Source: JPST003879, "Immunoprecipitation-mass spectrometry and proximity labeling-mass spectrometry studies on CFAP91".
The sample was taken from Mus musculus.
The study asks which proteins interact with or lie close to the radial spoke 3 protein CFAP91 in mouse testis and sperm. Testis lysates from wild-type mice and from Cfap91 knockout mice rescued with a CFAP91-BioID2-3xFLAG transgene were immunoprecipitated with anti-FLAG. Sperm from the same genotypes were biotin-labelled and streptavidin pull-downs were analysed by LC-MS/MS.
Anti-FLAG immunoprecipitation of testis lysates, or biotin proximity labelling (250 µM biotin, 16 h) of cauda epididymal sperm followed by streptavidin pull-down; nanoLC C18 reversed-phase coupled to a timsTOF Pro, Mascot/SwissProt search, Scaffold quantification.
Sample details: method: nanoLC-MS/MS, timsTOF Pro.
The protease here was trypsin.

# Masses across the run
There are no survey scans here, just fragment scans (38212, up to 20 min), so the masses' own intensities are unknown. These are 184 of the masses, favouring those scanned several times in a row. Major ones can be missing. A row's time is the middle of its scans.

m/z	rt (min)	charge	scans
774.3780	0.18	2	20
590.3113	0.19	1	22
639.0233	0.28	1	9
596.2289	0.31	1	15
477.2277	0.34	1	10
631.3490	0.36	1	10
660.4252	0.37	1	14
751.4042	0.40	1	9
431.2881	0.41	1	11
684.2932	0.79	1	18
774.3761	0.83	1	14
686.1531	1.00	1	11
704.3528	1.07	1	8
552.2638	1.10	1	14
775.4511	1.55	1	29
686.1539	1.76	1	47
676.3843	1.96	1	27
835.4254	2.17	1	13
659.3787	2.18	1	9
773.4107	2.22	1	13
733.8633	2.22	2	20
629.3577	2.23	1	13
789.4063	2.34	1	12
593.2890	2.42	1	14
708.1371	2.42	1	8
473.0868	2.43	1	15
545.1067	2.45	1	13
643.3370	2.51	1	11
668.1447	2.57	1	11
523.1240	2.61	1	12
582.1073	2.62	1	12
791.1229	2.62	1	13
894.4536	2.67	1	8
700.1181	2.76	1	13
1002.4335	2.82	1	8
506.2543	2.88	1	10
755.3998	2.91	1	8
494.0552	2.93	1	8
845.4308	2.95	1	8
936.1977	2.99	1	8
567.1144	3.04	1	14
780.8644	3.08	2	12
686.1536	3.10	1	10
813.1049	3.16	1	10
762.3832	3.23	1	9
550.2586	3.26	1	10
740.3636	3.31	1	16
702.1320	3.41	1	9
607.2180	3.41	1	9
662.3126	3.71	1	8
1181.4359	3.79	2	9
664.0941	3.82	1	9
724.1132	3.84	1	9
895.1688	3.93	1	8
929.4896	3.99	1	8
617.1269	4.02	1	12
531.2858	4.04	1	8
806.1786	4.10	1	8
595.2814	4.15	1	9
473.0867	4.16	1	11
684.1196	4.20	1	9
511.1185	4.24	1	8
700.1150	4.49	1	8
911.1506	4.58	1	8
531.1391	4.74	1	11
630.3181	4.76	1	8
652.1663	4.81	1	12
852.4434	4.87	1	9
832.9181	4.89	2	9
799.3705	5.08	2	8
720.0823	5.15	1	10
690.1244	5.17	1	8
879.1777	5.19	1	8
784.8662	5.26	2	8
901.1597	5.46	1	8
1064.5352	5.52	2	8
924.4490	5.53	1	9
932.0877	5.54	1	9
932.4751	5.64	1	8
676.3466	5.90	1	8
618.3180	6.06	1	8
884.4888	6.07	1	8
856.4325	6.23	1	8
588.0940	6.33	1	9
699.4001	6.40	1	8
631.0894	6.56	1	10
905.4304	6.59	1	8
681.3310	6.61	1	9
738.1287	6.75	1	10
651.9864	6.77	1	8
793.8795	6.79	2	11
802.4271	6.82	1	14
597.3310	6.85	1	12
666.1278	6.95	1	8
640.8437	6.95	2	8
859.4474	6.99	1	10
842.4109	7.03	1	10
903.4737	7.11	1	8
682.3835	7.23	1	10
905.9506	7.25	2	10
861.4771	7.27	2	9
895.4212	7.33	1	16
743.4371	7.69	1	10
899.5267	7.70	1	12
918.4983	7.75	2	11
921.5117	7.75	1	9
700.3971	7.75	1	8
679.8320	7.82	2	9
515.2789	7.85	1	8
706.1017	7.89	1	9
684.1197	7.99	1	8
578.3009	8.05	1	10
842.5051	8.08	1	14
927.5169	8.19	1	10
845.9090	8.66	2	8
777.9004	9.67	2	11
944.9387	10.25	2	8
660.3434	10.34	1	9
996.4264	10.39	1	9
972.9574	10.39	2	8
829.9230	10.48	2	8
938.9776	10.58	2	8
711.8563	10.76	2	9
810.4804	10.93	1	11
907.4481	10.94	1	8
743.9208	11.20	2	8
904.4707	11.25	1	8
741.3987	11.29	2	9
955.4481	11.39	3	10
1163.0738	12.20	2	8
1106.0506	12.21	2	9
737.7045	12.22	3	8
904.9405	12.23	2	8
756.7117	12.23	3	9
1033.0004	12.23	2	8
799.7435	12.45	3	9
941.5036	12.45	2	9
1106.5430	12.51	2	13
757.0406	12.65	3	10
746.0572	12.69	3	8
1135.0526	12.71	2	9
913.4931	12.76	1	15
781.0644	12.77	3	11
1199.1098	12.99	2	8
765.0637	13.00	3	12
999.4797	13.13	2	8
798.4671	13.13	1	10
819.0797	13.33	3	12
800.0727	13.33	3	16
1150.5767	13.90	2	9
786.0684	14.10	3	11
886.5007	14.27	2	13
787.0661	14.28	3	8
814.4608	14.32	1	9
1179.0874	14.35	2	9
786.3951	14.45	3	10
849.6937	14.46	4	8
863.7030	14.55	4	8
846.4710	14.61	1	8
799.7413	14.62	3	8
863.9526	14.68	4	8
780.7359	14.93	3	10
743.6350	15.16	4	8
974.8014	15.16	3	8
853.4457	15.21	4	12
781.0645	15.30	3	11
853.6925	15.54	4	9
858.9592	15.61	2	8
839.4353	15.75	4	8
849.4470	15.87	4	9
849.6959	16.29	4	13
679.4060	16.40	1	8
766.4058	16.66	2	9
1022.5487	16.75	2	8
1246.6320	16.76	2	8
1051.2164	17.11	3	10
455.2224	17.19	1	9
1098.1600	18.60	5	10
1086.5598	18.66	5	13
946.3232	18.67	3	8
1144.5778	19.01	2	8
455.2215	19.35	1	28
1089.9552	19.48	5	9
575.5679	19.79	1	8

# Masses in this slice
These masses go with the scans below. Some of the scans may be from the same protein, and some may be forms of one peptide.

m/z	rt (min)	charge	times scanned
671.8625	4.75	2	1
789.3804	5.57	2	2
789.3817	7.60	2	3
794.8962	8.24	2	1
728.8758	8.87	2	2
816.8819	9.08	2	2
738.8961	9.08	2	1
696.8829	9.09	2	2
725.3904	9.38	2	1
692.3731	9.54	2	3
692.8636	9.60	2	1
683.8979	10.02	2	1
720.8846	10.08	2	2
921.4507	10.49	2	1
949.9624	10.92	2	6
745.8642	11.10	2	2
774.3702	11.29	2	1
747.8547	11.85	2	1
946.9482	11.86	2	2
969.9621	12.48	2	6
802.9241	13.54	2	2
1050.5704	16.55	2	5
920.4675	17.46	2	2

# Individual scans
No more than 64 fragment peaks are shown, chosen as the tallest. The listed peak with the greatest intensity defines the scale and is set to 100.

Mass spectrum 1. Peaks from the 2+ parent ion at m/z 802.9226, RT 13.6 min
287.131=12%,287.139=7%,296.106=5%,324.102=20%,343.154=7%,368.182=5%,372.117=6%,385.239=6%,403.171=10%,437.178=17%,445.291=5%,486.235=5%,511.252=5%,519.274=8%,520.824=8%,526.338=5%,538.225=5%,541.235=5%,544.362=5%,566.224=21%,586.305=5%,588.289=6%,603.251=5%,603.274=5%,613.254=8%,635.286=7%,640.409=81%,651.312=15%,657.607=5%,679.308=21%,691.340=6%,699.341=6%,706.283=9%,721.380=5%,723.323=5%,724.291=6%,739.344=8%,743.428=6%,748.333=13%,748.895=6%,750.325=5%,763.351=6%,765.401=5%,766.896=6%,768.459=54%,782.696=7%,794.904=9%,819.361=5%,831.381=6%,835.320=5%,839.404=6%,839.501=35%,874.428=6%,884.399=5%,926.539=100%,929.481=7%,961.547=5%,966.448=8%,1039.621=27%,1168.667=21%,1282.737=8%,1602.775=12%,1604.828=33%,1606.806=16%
Labelled peaks: 926.539 -> y9, 640.409 -> y6, 768.459 -> y7, 839.501 -> y8, 1604.828 -> parent, 1039.621 -> y10, 1168.667 -> y11, 566.224 -> b4, 679.308 -> b5, 324.102 -> b2, 437.178 -> b3, 651.312 -> a5, 748.333 -> b6-H2O, 287.131 -> internal-SAQ, 721.380 -> y13^2, 296.106 -> a2, 819.361 -> b7-H2O, 526.338 -> y5-NH3
Peptide candidates:
1. YC(+57.02)IELSAQPVGLVR (secure, 99%)
Source protein: BBSome complex member BBS1 (Bbs1, Q3V3N7)

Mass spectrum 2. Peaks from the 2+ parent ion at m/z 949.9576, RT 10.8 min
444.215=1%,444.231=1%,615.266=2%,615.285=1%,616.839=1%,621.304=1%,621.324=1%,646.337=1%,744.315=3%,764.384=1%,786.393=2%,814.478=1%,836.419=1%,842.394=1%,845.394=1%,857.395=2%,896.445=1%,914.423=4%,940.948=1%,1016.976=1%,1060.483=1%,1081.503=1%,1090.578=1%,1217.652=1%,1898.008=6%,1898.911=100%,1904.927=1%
Labelled peaks: 1898.911 -> parent, 914.423 -> y8, 744.315 -> b5, 615.266 -> b4, 857.395 -> b6, 444.215 -> y4, 940.948 -> parent-H2O^2
Peptide candidates:
1. (+57.02)-WEIEELKENQVPGDR (outside chance, 35%)
2. something else (favoured, 65%)
Source protein: Calmegin (Clgn, P52194), if the peptide is right

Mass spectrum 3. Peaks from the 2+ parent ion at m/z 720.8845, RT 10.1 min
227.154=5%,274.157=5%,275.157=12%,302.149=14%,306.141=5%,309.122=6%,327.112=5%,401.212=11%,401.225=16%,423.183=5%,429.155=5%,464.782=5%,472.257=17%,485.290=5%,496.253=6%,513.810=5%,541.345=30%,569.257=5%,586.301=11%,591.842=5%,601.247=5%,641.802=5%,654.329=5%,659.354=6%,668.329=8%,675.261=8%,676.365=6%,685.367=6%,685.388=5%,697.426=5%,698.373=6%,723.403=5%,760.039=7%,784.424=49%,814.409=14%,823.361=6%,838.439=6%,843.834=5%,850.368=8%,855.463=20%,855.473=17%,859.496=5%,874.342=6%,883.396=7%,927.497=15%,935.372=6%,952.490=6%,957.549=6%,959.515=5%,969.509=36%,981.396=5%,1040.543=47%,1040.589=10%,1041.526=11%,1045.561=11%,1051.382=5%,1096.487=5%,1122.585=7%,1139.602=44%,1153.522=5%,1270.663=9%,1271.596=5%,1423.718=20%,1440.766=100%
Labelled peaks: 1440.766 -> parent, 784.424 -> y7, 1040.543 -> y10, 1139.602 -> y11, 969.509 -> y9, 541.345 -> y5, 855.473 -> y8, 472.257 -> b4, 401.225 -> b3, 302.149 -> b2, 586.301 -> b5, 1270.663 -> y12, 883.396 -> b8-NH3, 1122.585 -> y11-NH3, 838.439 -> y8-NH3, 952.490 -> y9-NH3, 274.157 -> a2
Peptide candidates:
1. (+57.02)-IMVANANEPGVLR (favoured, 80%)
2. something else (outside chance, 20%)
Source protein: Calmegin (Clgn, P52194), if the peptide is right

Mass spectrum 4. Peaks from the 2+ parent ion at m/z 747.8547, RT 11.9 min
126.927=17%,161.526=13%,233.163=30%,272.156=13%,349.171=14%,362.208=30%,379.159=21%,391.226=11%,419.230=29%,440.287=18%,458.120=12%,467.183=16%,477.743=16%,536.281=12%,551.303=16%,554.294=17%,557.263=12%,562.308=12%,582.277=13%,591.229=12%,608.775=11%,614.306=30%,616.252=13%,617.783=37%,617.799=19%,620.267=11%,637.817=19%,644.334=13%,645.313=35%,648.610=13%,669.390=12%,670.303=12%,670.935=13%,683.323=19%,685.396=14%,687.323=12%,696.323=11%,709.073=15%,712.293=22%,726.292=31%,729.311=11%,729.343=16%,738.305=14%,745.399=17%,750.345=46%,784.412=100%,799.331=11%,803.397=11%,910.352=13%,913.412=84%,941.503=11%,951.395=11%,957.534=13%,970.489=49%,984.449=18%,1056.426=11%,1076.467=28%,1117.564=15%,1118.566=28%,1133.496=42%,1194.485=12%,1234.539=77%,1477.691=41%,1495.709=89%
Labelled peaks: 913.412 -> y7, 1234.539 -> y10, 750.345 -> y6, 1133.496 -> y9, 617.783 -> y10^2, 645.313 -> y5-H2O, 233.163 -> a2, 362.208 -> b3, 419.230 -> b4, 1076.467 -> y8, 608.775 -> y10-H2O^2
Peptide candidates:
1. FLTGYYSWQSSR (probable, 90%)
Source protein: TBC1 domain family member 21 (Tbc1d21, Q9D9D3)

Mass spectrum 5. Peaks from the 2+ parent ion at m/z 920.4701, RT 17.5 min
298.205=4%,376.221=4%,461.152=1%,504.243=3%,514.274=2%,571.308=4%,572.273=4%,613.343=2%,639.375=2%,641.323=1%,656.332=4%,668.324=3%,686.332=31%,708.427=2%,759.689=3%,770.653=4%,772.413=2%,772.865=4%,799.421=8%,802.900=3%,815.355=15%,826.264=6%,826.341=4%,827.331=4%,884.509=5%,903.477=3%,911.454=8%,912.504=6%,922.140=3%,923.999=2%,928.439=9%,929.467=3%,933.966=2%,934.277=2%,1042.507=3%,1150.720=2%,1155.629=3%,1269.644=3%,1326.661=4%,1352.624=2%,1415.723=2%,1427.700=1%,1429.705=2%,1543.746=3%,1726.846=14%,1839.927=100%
Labelled peaks: 1839.927 -> parent, 686.332 -> b7, 815.355 -> y6, 1726.846 -> y15, 928.439 -> y7, 911.454 -> parent-H2O^2, 799.421 -> b8, 912.504 -> b9, 884.509 -> a9, 571.308 -> b6, 1326.661 -> y11, 572.273 -> y4, 668.324 -> b7-H2O, 1269.644 -> y10, 504.243 -> internal-LENF, 1415.723 -> b13, 1427.700 -> y12
Peptide candidates:
1. LLADTGDLILENFYDK (secure, 99%)
Source protein: Calmegin (Clgn, P52194)

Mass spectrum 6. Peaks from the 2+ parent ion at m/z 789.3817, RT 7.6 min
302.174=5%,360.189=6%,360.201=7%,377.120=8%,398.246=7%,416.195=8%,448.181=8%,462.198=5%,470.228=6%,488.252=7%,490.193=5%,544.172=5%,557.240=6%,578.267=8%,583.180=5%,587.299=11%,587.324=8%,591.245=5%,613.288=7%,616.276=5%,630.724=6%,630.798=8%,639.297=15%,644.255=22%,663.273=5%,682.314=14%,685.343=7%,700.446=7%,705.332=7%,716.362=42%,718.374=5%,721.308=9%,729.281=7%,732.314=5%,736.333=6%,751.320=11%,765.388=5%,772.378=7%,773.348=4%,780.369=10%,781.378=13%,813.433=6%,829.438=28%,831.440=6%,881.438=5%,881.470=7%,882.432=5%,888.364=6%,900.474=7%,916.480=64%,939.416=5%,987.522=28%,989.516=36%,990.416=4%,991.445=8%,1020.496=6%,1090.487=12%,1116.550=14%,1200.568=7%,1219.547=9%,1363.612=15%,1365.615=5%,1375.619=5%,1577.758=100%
Labelled peaks: 1577.758 -> parent, 916.480 -> y8, 716.362 -> y6, 829.438 -> y7, 987.522 -> y9, 1363.612 -> y12, 682.314 -> y12^2, 1116.550 -> y10, 1090.487 -> b10, 780.369 -> parent-H2O^2, 991.445 -> b9, 587.324 -> y5, 1200.568 -> b11-H2O, 360.201 -> y3, 488.252 -> y4, 490.193 -> internal-LSC(+57.02)E, 302.174 -> b3, 591.245 -> b5, 462.198 -> b4
Peptide candidates:
1. TLSC(+57.02)EASLEVQGQR (secure, 99%)
Source protein: Intercellular adhesion molecule 1 (Tcam1, Q99NB3)

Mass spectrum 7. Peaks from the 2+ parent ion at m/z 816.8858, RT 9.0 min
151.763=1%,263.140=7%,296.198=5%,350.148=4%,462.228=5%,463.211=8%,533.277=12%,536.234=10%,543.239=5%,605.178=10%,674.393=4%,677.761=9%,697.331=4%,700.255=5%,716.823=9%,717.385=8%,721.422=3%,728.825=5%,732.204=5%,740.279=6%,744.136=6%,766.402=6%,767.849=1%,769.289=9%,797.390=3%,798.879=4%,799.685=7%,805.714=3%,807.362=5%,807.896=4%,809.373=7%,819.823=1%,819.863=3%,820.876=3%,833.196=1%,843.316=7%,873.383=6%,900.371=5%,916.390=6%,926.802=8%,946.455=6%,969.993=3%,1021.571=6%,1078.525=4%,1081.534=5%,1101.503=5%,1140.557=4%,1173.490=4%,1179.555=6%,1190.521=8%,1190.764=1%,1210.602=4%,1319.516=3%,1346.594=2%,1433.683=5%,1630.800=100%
Labelled peaks: 716.823 -> y13^2, 717.385 -> y7, 1190.521 -> y11, 946.455 -> y9, 916.390 -> b8, 296.198 -> b3-H2O, 462.228 -> y4, 1173.490 -> y11-NH3
Peptide candidates:
1. VTLEDENDALATADR (probable, 90%)
Source protein: Protein MENT (Ment, Q569E4)

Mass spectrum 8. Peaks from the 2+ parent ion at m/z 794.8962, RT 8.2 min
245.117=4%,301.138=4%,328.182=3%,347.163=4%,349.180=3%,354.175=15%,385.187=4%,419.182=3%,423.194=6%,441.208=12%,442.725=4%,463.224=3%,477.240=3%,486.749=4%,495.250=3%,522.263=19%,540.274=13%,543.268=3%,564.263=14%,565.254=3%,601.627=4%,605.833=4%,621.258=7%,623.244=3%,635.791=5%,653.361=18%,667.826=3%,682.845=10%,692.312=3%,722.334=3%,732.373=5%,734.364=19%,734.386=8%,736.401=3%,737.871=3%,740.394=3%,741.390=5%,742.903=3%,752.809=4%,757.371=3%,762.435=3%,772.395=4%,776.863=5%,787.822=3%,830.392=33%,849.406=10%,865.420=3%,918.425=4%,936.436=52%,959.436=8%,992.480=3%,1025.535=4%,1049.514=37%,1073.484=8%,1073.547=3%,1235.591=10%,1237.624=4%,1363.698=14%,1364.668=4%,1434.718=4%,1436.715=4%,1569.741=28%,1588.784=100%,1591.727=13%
Labelled peaks: 1588.784 -> parent, 936.436 -> y9, 1049.514 -> y10, 522.263 -> b6-H2O, 653.361 -> b7, 540.274 -> b6, 849.406 -> y8, 918.425 -> y9-H2O, 740.394 -> b8
Peptide candidates:
1. (+57.02)-SGPLAGISLGMVGC(+57.02)GR (outside chance, 35%)
2. something else (favoured, 65%)
Source protein: Muscular chloride channel 1 (Clc1, O89021), if the peptide is right

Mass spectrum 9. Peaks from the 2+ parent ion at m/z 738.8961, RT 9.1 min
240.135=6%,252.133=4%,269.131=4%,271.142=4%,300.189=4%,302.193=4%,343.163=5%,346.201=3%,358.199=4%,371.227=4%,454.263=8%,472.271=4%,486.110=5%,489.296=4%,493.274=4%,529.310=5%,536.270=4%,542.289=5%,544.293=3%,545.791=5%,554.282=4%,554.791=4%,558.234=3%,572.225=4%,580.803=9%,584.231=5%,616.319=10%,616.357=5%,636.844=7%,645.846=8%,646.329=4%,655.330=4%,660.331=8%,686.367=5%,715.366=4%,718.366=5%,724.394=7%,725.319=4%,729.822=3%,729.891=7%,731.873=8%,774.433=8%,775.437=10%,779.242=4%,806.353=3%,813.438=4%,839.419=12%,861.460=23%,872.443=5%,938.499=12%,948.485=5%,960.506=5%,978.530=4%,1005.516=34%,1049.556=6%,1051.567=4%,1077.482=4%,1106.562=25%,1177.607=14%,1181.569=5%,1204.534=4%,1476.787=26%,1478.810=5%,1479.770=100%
Labelled peaks: 1005.516 -> y10, 1476.787 -> parent, 1106.562 -> y11, 861.460 -> y8, 1177.607 -> y12, 616.319 -> b7, 580.803 -> y12-NH3^2, 645.846 -> y13^2, 454.263 -> b5-H2O, 774.433 -> y7, 636.844 -> y13-H2O^2, 729.891 -> parent-H2O^2, 948.485 -> y9, 616.357 -> y5, 686.367 -> y14-H2O^2, 300.189 -> b3, 472.271 -> b5, 371.227 -> b4
Peptide candidates:
1. SVLATGSSSAQELVK (secure, 99%)
Source protein: Ras-associating and dilute domain-containing protein (Radil, Q69Z89)

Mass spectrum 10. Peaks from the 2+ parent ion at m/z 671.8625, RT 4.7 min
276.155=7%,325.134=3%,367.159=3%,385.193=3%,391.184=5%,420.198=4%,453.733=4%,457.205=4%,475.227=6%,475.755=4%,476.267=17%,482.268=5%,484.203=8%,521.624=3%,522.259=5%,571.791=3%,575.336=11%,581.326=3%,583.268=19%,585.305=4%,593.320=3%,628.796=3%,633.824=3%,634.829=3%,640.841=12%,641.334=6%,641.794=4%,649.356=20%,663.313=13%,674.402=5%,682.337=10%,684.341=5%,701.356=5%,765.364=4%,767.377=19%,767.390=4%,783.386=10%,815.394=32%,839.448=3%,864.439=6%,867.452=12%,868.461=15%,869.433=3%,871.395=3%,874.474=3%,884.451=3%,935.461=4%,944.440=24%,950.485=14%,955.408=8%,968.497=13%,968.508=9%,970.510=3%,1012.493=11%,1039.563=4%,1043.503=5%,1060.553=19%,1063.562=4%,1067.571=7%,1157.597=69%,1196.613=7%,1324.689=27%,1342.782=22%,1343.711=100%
Labelled peaks: 1157.597 -> y11, 1060.553 -> y10, 583.268 -> internal-PGEAEV, 476.267 -> y4, 950.485 -> b9-H2O, 867.452 -> b8, 575.336 -> y5, 968.508 -> b9, 484.203 -> internal-PGEAE, 1196.613 -> b11, 1067.571 -> b10, 276.155 -> y2, 1043.503 -> y10-NH3, 522.259 -> b5-H2O, 674.402 -> y6, 475.755 -> b9-H2O^2, 874.474 -> y8
Peptide candidates:
1. (+57.02)-KPGEAEVVTVEK (favoured, 80%)
2. K(+57.02)PGEAEVVTVEK (outside chance, 10%)
Source protein: Calmegin (Clgn, P52194)

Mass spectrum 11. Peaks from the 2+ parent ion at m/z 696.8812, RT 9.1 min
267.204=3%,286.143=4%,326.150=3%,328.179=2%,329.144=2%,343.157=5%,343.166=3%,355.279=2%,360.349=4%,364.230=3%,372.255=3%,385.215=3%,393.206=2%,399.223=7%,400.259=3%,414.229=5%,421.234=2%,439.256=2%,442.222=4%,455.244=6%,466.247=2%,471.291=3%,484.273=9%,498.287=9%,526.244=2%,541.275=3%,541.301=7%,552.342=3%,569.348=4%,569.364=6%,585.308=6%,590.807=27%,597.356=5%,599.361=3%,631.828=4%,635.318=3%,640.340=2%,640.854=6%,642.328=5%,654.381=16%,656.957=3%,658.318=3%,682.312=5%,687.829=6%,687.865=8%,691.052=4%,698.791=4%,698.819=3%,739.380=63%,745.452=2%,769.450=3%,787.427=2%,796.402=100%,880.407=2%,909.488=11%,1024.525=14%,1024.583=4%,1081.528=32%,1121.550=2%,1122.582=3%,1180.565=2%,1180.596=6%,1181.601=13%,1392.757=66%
Labelled peaks: 796.402 -> y8, 1392.757 -> parent, 739.380 -> y7, 1081.528 -> y11, 590.807 -> y12^2, 654.381 -> b7, 1024.525 -> y10, 909.488 -> y9, 484.273 -> b5, 687.865 -> parent-H2O^2, 1180.596 -> y12, 569.364 -> a6, 585.308 -> y5, 455.244 -> y9^2, 642.328 -> y6, 343.157 -> internal-GDLG, 597.356 -> b6, 631.828 -> y13-NH3^2, 541.275 -> y11^2, 640.340 -> y13^2
Peptide candidates:
1. LVVGDLGPGGQQPR (secure, 99%)
Source protein: BBSome complex member BBS1 (Bbs1, Q3V3N7)

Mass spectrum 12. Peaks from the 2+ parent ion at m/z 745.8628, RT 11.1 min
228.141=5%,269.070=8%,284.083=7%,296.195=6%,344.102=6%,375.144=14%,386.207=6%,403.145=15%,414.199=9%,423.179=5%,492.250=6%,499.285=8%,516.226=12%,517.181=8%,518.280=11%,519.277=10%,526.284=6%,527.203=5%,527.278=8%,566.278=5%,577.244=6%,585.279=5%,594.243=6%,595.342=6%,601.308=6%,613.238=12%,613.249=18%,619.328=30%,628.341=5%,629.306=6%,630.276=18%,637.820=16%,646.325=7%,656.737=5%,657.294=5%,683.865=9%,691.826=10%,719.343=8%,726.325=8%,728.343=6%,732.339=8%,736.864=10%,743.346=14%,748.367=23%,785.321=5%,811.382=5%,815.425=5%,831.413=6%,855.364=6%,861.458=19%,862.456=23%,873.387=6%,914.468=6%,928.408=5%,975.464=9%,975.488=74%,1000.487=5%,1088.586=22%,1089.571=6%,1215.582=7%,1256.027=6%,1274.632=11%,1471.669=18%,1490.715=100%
Labelled peaks: 1490.715 -> parent, 975.488 -> y8, 619.328 -> y5, 748.367 -> y6, 1088.586 -> y9, 861.458 -> y7, 630.276 -> b6, 613.249 -> b6-NH3, 637.820 -> y11^2, 403.145 -> b4, 743.346 -> b7, 516.226 -> b5, 1274.632 -> y11, 518.280 -> y4, 736.864 -> parent-H2O^2, 414.199 -> internal-GELN, 726.325 -> b7-NH3, 1215.582 -> b11, 855.364 -> b8-NH3, 601.308 -> y5-H2O, 629.306 -> y11-NH3^2
Peptide candidates:
1. SEGELNLETLEEK (secure, 99%)
Source protein: A-kinase anchor protein 4 (Akap4, Q60662)

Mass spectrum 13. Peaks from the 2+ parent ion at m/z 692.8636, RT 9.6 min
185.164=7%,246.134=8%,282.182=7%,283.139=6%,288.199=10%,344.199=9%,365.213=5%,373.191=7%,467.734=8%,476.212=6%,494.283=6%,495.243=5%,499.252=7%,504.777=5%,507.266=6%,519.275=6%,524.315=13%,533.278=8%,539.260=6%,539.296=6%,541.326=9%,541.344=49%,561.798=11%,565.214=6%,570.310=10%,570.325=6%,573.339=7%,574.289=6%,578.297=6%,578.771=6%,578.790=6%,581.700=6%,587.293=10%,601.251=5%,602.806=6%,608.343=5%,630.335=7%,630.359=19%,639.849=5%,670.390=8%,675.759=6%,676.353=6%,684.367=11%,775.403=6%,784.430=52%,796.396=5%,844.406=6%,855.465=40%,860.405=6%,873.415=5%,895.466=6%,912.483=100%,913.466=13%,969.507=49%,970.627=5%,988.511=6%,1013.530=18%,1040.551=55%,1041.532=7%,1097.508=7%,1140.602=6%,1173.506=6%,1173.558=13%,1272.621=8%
Labelled peaks: 1040.551 -> y10, 784.430 -> y7, 541.344 -> y5, 969.507 -> y9, 855.465 -> y8, 524.315 -> y5-NH3, 561.798 -> y11-NH3^2, 288.199 -> y2, 570.310 -> y11^2, 344.199 -> b3, 670.390 -> y6
Peptide candidates:
1. IMVANANEPGVLR as its M+1 isotope (uncertain, 60%)
2. something else (uncertain, 40%)
Source protein: Calmegin (Clgn, P52194), if the peptide is right

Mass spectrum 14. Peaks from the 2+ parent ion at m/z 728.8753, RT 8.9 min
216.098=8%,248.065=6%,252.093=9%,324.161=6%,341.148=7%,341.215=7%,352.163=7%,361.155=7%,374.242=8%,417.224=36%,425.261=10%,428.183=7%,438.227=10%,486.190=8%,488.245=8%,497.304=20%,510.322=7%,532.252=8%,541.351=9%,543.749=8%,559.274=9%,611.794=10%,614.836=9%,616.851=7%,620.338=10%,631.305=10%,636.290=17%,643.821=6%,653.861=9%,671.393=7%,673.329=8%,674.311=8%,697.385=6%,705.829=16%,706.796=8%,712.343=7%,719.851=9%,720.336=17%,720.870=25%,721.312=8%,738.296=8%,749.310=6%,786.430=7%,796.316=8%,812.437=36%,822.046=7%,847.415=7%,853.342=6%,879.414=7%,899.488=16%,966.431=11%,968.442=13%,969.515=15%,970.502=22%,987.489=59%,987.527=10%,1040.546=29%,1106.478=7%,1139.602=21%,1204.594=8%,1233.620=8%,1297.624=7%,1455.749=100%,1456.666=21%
Labelled peaks: 417.224 -> b3, 1040.546 -> y10, 1139.602 -> y11, 969.515 -> y9, 541.351 -> y5, 488.245 -> b4, 673.329 -> b6, 643.821 -> y12^2
Peptide candidates:
1. (+57.02)-IM(+15.99)VANANEPGVLR (probable, 85%)
2. something else (outside chance, 15%)
Source protein: Calmegin (Clgn, P52194)

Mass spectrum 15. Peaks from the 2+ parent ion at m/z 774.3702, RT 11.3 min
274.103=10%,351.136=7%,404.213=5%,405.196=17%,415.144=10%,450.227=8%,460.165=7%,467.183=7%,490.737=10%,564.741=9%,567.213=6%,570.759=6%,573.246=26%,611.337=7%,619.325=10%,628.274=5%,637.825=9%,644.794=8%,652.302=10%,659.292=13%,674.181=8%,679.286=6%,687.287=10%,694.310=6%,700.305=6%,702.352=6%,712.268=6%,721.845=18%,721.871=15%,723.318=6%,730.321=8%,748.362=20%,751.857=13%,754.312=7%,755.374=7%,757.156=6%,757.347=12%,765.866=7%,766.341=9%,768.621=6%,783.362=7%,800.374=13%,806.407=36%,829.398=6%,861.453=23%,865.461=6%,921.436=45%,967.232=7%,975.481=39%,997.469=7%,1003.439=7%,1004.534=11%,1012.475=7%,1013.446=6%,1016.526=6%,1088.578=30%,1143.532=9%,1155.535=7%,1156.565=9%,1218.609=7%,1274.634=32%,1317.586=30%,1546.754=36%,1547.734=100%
Compared with scan 12, the neutral mass is about 57.01 Da heavier. The peaks in common include scan 12's y5, y6, y7, y8, y9, y11 and y11^2. Shifted by that mass: scan 12's b4 to 460.165, b5 to 573.246, b6 to 687.287, b7 to 800.374.
Labelled peaks: 1547.734 -> parent, 975.481 -> y8, 1274.634 -> y11, 1088.578 -> y9, 573.246 -> b5, 861.453 -> y7, 748.362 -> y6, 405.196 -> y3, 659.292 -> a6, 800.374 -> b7, 274.103 -> b2, 619.325 -> y5, 687.287 -> b6, 1143.532 -> b10, 637.825 -> y11^2, 783.362 -> b7-NH3, 765.866 -> parent-NH3^2, 460.165 -> b4, 1013.446 -> b9-NH3, 702.352 -> y12^2
Peptide candidates:
1. (+57.02)-SEGELNLETLEEK (uncertain, 55%)
2. SE(+57.02)GELNLETLEEK (outside chance, 20%)
3. something else (outside chance, 25%)
Source protein: A-kinase anchor protein 4 (Akap4, Q60662), if the peptide is right

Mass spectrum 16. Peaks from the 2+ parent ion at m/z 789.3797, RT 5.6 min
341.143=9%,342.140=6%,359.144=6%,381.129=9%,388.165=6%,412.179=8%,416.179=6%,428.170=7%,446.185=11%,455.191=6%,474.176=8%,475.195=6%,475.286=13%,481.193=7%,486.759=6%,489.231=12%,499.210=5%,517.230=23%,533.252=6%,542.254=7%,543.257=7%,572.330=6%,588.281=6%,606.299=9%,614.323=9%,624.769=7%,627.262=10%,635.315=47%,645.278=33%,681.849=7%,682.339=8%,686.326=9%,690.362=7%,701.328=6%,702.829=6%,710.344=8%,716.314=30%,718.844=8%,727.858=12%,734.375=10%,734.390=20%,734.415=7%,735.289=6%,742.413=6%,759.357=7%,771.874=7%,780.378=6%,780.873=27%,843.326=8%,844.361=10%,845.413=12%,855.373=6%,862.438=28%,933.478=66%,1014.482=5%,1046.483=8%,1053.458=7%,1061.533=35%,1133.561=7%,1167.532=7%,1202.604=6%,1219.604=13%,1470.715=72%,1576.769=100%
Labelled peaks: 933.478 -> y8, 635.315 -> y5, 1061.533 -> y9, 645.278 -> b7, 716.314 -> b8, 862.438 -> y7, 780.873 -> parent-NH3^2, 517.230 -> b6, 734.390 -> y6, 475.286 -> y4, 1219.604 -> y11, 489.231 -> a6, 845.413 -> y7-NH3, 446.185 -> b5, 627.262 -> b7-H2O, 341.143 -> b4-H2O, 428.170 -> b5-H2O, 780.378 -> parent-H2O^2, 388.165 -> internal-QVC(+57.02), 475.195 -> internal-VC(+57.02)TN, 499.210 -> b6-H2O
Peptide candidates:
1. AASESAQAQVC(+57.02)TNIK (secure, 99%)
Source protein: Septin-14 (Septin14, Q9DA97)

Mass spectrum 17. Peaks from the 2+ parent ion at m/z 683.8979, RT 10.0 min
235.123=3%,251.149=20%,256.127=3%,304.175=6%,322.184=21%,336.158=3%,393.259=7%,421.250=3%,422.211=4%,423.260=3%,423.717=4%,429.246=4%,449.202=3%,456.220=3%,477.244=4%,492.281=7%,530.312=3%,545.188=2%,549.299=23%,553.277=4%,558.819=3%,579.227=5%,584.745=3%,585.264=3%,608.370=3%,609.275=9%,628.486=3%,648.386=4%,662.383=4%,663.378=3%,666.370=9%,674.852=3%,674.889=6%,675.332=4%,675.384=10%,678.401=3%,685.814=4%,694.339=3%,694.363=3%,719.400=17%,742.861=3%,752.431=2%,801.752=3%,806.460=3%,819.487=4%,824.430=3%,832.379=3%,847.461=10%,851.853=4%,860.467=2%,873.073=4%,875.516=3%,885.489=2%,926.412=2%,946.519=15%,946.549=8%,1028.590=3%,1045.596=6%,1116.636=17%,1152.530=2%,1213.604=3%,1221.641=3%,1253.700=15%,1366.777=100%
Labelled peaks: 1366.777 -> parent, 549.299 -> y5, 322.184 -> b3, 251.149 -> b2, 1116.636 -> y11, 719.400 -> y7, 1253.700 -> y12, 675.384 -> parent-NH3^2, 847.461 -> y8, 946.549 -> y9, 492.281 -> y4, 393.259 -> a4, 674.889 -> parent-H2O^2, 1045.596 -> y10, 304.175 -> b3-H2O, 662.383 -> y6, 429.246 -> b9-H2O^2, 648.386 -> b6, 558.819 -> y11^2, 256.127 -> internal-GPT, 1028.590 -> y10-NH3, 421.250 -> b4, 875.516 -> b9
Peptide candidates:
1. LHAVVQGLGPTFK (secure, 99%)
Source protein: BBSome complex member BBS1 (Bbs1, Q3V3N7)

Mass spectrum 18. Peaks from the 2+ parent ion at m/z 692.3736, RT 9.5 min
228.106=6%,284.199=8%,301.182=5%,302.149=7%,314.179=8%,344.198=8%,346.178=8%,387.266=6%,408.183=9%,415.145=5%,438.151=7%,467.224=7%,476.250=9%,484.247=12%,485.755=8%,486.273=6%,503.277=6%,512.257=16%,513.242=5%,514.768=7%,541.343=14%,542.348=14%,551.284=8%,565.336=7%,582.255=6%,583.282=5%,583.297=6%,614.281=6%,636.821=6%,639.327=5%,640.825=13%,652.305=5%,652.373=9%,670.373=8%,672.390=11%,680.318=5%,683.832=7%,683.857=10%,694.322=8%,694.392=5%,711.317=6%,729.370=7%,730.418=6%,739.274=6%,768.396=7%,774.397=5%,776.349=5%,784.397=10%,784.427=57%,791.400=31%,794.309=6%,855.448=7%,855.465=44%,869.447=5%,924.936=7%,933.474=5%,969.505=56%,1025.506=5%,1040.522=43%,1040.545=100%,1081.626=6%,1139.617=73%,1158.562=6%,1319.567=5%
Compared with scan 14, this peptide measures about 73.00 Da lighter. The peaks in common include that scan's y5, y9, y10 and y11.
Labelled peaks: 1040.545 -> y10, 1139.617 -> y11, 784.427 -> y7, 969.505 -> y9, 855.465 -> y8, 541.343 -> y5, 683.857 -> parent-NH3^2, 476.250 -> y9-H2O^2, 652.373 -> y6-H2O, 344.198 -> b3, 302.149 -> internal-MVA, 387.266 -> y3
Peptide candidates:
1. IMVANANEPGVLR (secure, 99%)
Source protein: Calmegin (Clgn, P52194)

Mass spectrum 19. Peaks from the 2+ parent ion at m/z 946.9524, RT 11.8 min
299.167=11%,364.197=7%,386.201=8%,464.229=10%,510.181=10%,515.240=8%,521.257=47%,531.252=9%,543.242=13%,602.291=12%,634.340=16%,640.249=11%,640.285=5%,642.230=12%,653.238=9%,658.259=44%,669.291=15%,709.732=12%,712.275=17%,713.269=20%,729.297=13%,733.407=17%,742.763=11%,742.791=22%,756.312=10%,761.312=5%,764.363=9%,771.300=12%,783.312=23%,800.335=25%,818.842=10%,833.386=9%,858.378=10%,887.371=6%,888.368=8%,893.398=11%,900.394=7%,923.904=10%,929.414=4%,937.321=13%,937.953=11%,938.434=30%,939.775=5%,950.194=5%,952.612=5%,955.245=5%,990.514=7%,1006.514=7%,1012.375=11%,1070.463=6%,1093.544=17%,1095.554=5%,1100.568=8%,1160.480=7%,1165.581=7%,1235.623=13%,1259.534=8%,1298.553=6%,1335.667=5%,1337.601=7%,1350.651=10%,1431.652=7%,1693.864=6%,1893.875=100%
Labelled peaks: 521.257 -> y5, 658.259 -> b6, 938.434 -> parent-NH3^2, 800.335 -> b8, 783.312 -> b8-NH3, 1093.544 -> y10, 712.275 -> b7-NH3, 733.407 -> y7, 634.340 -> y6, 543.242 -> b5, 729.297 -> b7, 1235.623 -> y12, 937.953 -> parent-H2O^2, 640.249 -> b6-H2O, 299.167 -> b3, 464.229 -> y4, 1350.651 -> y13, 833.386 -> y16^2, 515.240 -> a5, 1259.534 -> b12, 1160.480 -> b11, 1006.514 -> y9, 887.371 -> b9
Peptide candidates:
1. NLADEDAASC(+57.02)LVLGTESK (secure, 99%)
Source protein: BBSome complex member BBS1 (Bbs1, Q3V3N7)

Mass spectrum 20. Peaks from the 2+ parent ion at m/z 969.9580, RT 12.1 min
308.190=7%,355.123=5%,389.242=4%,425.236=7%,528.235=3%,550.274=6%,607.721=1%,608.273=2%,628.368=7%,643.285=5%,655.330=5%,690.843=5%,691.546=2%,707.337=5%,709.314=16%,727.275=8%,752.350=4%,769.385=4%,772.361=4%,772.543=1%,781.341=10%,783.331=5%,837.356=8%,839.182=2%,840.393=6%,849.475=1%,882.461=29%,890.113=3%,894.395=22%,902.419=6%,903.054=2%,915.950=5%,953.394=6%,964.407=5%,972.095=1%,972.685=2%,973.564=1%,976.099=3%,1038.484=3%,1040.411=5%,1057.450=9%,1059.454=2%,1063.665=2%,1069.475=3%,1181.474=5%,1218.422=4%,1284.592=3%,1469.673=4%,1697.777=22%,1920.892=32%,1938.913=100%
Labelled peaks: 1938.913 -> parent, 882.461 -> b8, 1697.777 -> y14, 894.395 -> y7, 709.314 -> y5, 1057.450 -> y8, 840.393 -> y14-H2O^2, 1040.411 -> y8-NH3, 655.330 -> b6, 769.385 -> b7, 1469.673 -> y12, 752.350 -> b7-NH3, 1284.592 -> y10
Peptide candidates:
1. (+57.02)-LALDGQNIYNAC(+57.02)C(+57.02)TLR (uncertain, 40%)
2. something else (uncertain, 60%)
Source protein: Polypyrimidine tract-binding protein 2 (Ptbp2, Q91Z31), if the peptide is right

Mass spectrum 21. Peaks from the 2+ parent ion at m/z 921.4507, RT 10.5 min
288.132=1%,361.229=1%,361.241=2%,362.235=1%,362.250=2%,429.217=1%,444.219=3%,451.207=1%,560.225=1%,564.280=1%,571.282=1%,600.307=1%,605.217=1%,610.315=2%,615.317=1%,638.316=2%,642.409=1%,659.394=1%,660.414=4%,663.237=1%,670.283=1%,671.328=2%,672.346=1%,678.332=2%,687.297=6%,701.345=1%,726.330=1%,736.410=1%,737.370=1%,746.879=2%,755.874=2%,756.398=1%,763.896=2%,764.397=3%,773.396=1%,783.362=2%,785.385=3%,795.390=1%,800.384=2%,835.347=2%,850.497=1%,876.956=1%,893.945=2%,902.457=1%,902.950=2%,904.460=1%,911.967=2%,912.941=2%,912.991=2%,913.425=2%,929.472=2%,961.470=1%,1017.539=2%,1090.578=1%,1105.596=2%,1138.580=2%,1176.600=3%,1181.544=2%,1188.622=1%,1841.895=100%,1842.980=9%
Labelled peaks: 1841.895 -> parent, 687.297 -> b5, 785.385 -> y7, 764.397 -> y13^2 isotope, 444.219 -> y4, 763.896 -> y13^2, 912.941 -> parent-NH3^2, 1138.580 -> y10-NH3, 800.384 -> b6, 429.217 -> b3, 288.132 -> a2
Peptide candidates:
1. WEIEELKENQVPGDR (probable, 90%)
Source protein: Calmegin (Clgn, P52194)

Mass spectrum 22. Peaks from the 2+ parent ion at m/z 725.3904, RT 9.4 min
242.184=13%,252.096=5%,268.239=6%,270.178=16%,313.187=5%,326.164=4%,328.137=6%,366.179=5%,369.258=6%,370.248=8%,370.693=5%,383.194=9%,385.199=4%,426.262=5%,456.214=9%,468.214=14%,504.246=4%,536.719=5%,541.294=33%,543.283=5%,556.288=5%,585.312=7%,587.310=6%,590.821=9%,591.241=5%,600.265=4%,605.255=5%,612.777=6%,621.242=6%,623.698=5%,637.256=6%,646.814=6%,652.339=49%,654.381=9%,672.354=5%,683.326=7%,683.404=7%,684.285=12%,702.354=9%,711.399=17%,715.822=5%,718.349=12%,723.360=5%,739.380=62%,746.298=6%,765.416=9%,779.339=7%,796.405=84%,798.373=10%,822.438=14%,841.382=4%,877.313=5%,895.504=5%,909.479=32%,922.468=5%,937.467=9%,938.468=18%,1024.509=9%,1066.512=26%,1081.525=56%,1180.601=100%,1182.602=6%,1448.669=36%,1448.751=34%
Relative to scan 11, the neutral mass is about 57.02 Da heavier. Recurring here: that scan's y5, y7, y8, y9, y10, y11 and y12. Moved by the same mass: that scan's b5 to 541.294, b6 to 654.381, b7 to 711.399.
Labelled peaks: 1180.601 -> y12, 796.405 -> y8, 739.380 -> y7, 1081.525 -> y11, 541.294 -> b5, 909.479 -> y9, 711.399 -> b7, 270.178 -> b2, 468.214 -> internal-PGGQQ, 242.184 -> a2, 383.194 -> y3-NH3, 654.381 -> b6, 1024.509 -> y10, 585.312 -> y5, 683.404 -> a7, 426.262 -> b4, 504.246 -> y10-NH3^2
Peptide candidates:
1. (+57.02)-LVVGDLGPGGQQPR (favoured, 65%)
2. something else (outside chance, 35%)
Source protein: BBSome complex member BBS1 (Bbs1, Q3V3N7), if the peptide is right

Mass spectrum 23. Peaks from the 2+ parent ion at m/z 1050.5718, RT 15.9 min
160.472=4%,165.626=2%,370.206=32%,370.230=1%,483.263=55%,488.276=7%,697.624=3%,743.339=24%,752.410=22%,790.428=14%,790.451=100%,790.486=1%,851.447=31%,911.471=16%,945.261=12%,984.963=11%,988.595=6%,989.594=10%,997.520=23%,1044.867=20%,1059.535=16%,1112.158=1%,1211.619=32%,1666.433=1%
Labelled peaks: 790.451 -> y7, 483.263 -> y4, 370.206 -> b3, 1211.619 -> b11, 997.520 -> b9, 988.595 -> y9
Peptide candidates:
1. (+57.02)-VVNQGTLLDDVVPPINPPR (uncertain, 40%)
2. something else (uncertain, 60%)
Source protein: Calmegin (Clgn, P52194), if the peptide is right

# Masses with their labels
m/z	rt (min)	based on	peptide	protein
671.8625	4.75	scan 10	(+57.02)-KPGEAEVVTVEK (site uncertain)	Clgn
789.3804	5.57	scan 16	AASESAQAQVC(+57.02)TNIK	Septin14
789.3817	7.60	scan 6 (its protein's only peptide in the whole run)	TLSC(+57.02)EASLEVQGQR	Tcam1 (rests on one peptide)
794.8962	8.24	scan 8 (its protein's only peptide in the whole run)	(+57.02)-SGPLAGISLGMVGC(+57.02)GR (only a guess)	Clc1, if the peptide is right (rests on one peptide)
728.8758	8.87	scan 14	(+57.02)-IM(+15.99)VANANEPGVLR	Clgn
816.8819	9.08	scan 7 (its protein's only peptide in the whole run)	VTLEDENDALATADR	Ment (rests on one peptide)
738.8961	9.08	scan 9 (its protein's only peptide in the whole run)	SVLATGSSSAQELVK	Radil (rests on one peptide)
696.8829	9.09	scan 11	LVVGDLGPGGQQPR	Bbs1
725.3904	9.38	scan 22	(+57.02)-LVVGDLGPGGQQPR (uncertain)	Bbs1, if the peptide is right
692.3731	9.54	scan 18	IMVANANEPGVLR	Clgn
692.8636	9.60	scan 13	IMVANANEPGVLR as its M+1 isotope (uncertain)	Clgn, if the peptide is right
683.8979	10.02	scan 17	LHAVVQGLGPTFK	Bbs1
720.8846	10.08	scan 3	(+57.02)-IMVANANEPGVLR (uncertain)	Clgn, if the peptide is right
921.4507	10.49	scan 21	WEIEELKENQVPGDR	Clgn
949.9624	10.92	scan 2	(+57.02)-WEIEELKENQVPGDR (only a guess)	Clgn, if the peptide is right
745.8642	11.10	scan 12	SEGELNLETLEEK	Akap4
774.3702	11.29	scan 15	(+57.02)-SEGELNLETLEEK (uncertain)	Akap4, if the peptide is right
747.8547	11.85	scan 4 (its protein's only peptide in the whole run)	FLTGYYSWQSSR	Tbc1d21 (rests on one peptide)
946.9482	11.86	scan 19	NLADEDAASC(+57.02)LVLGTESK	Bbs1
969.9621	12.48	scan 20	(+57.02)-LALDGQNIYNAC(+57.02)C(+57.02)TLR (only a guess)	Ptbp2, if the peptide is right
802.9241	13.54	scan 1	YC(+57.02)IELSAQPVGLVR	Bbs1
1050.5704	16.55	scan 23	(+57.02)-VVNQGTLLDDVVPPINPPR (only a guess)	Clgn, if the peptide is right
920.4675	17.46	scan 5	LLADTGDLILENFYDK	Clgn

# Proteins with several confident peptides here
- Scans 1, 11, 17 and 19: 4 peptides of BBSome complex member BBS1 (Bbs1, Q3V3N7). These scans cover residues 54-67, 209-226, 284-297 and 488-500 of its 593 residues. Scan 22 may belong here too.
- Scans 5, 10, 14, 18 and 21: 4 peptides of Calmegin (Clgn, P52194). These scans cover residues 95-109, 158-173, 448-460 and 540-551 of its 611 residues. Scans 2, 3, 13 and 23 may belong here too.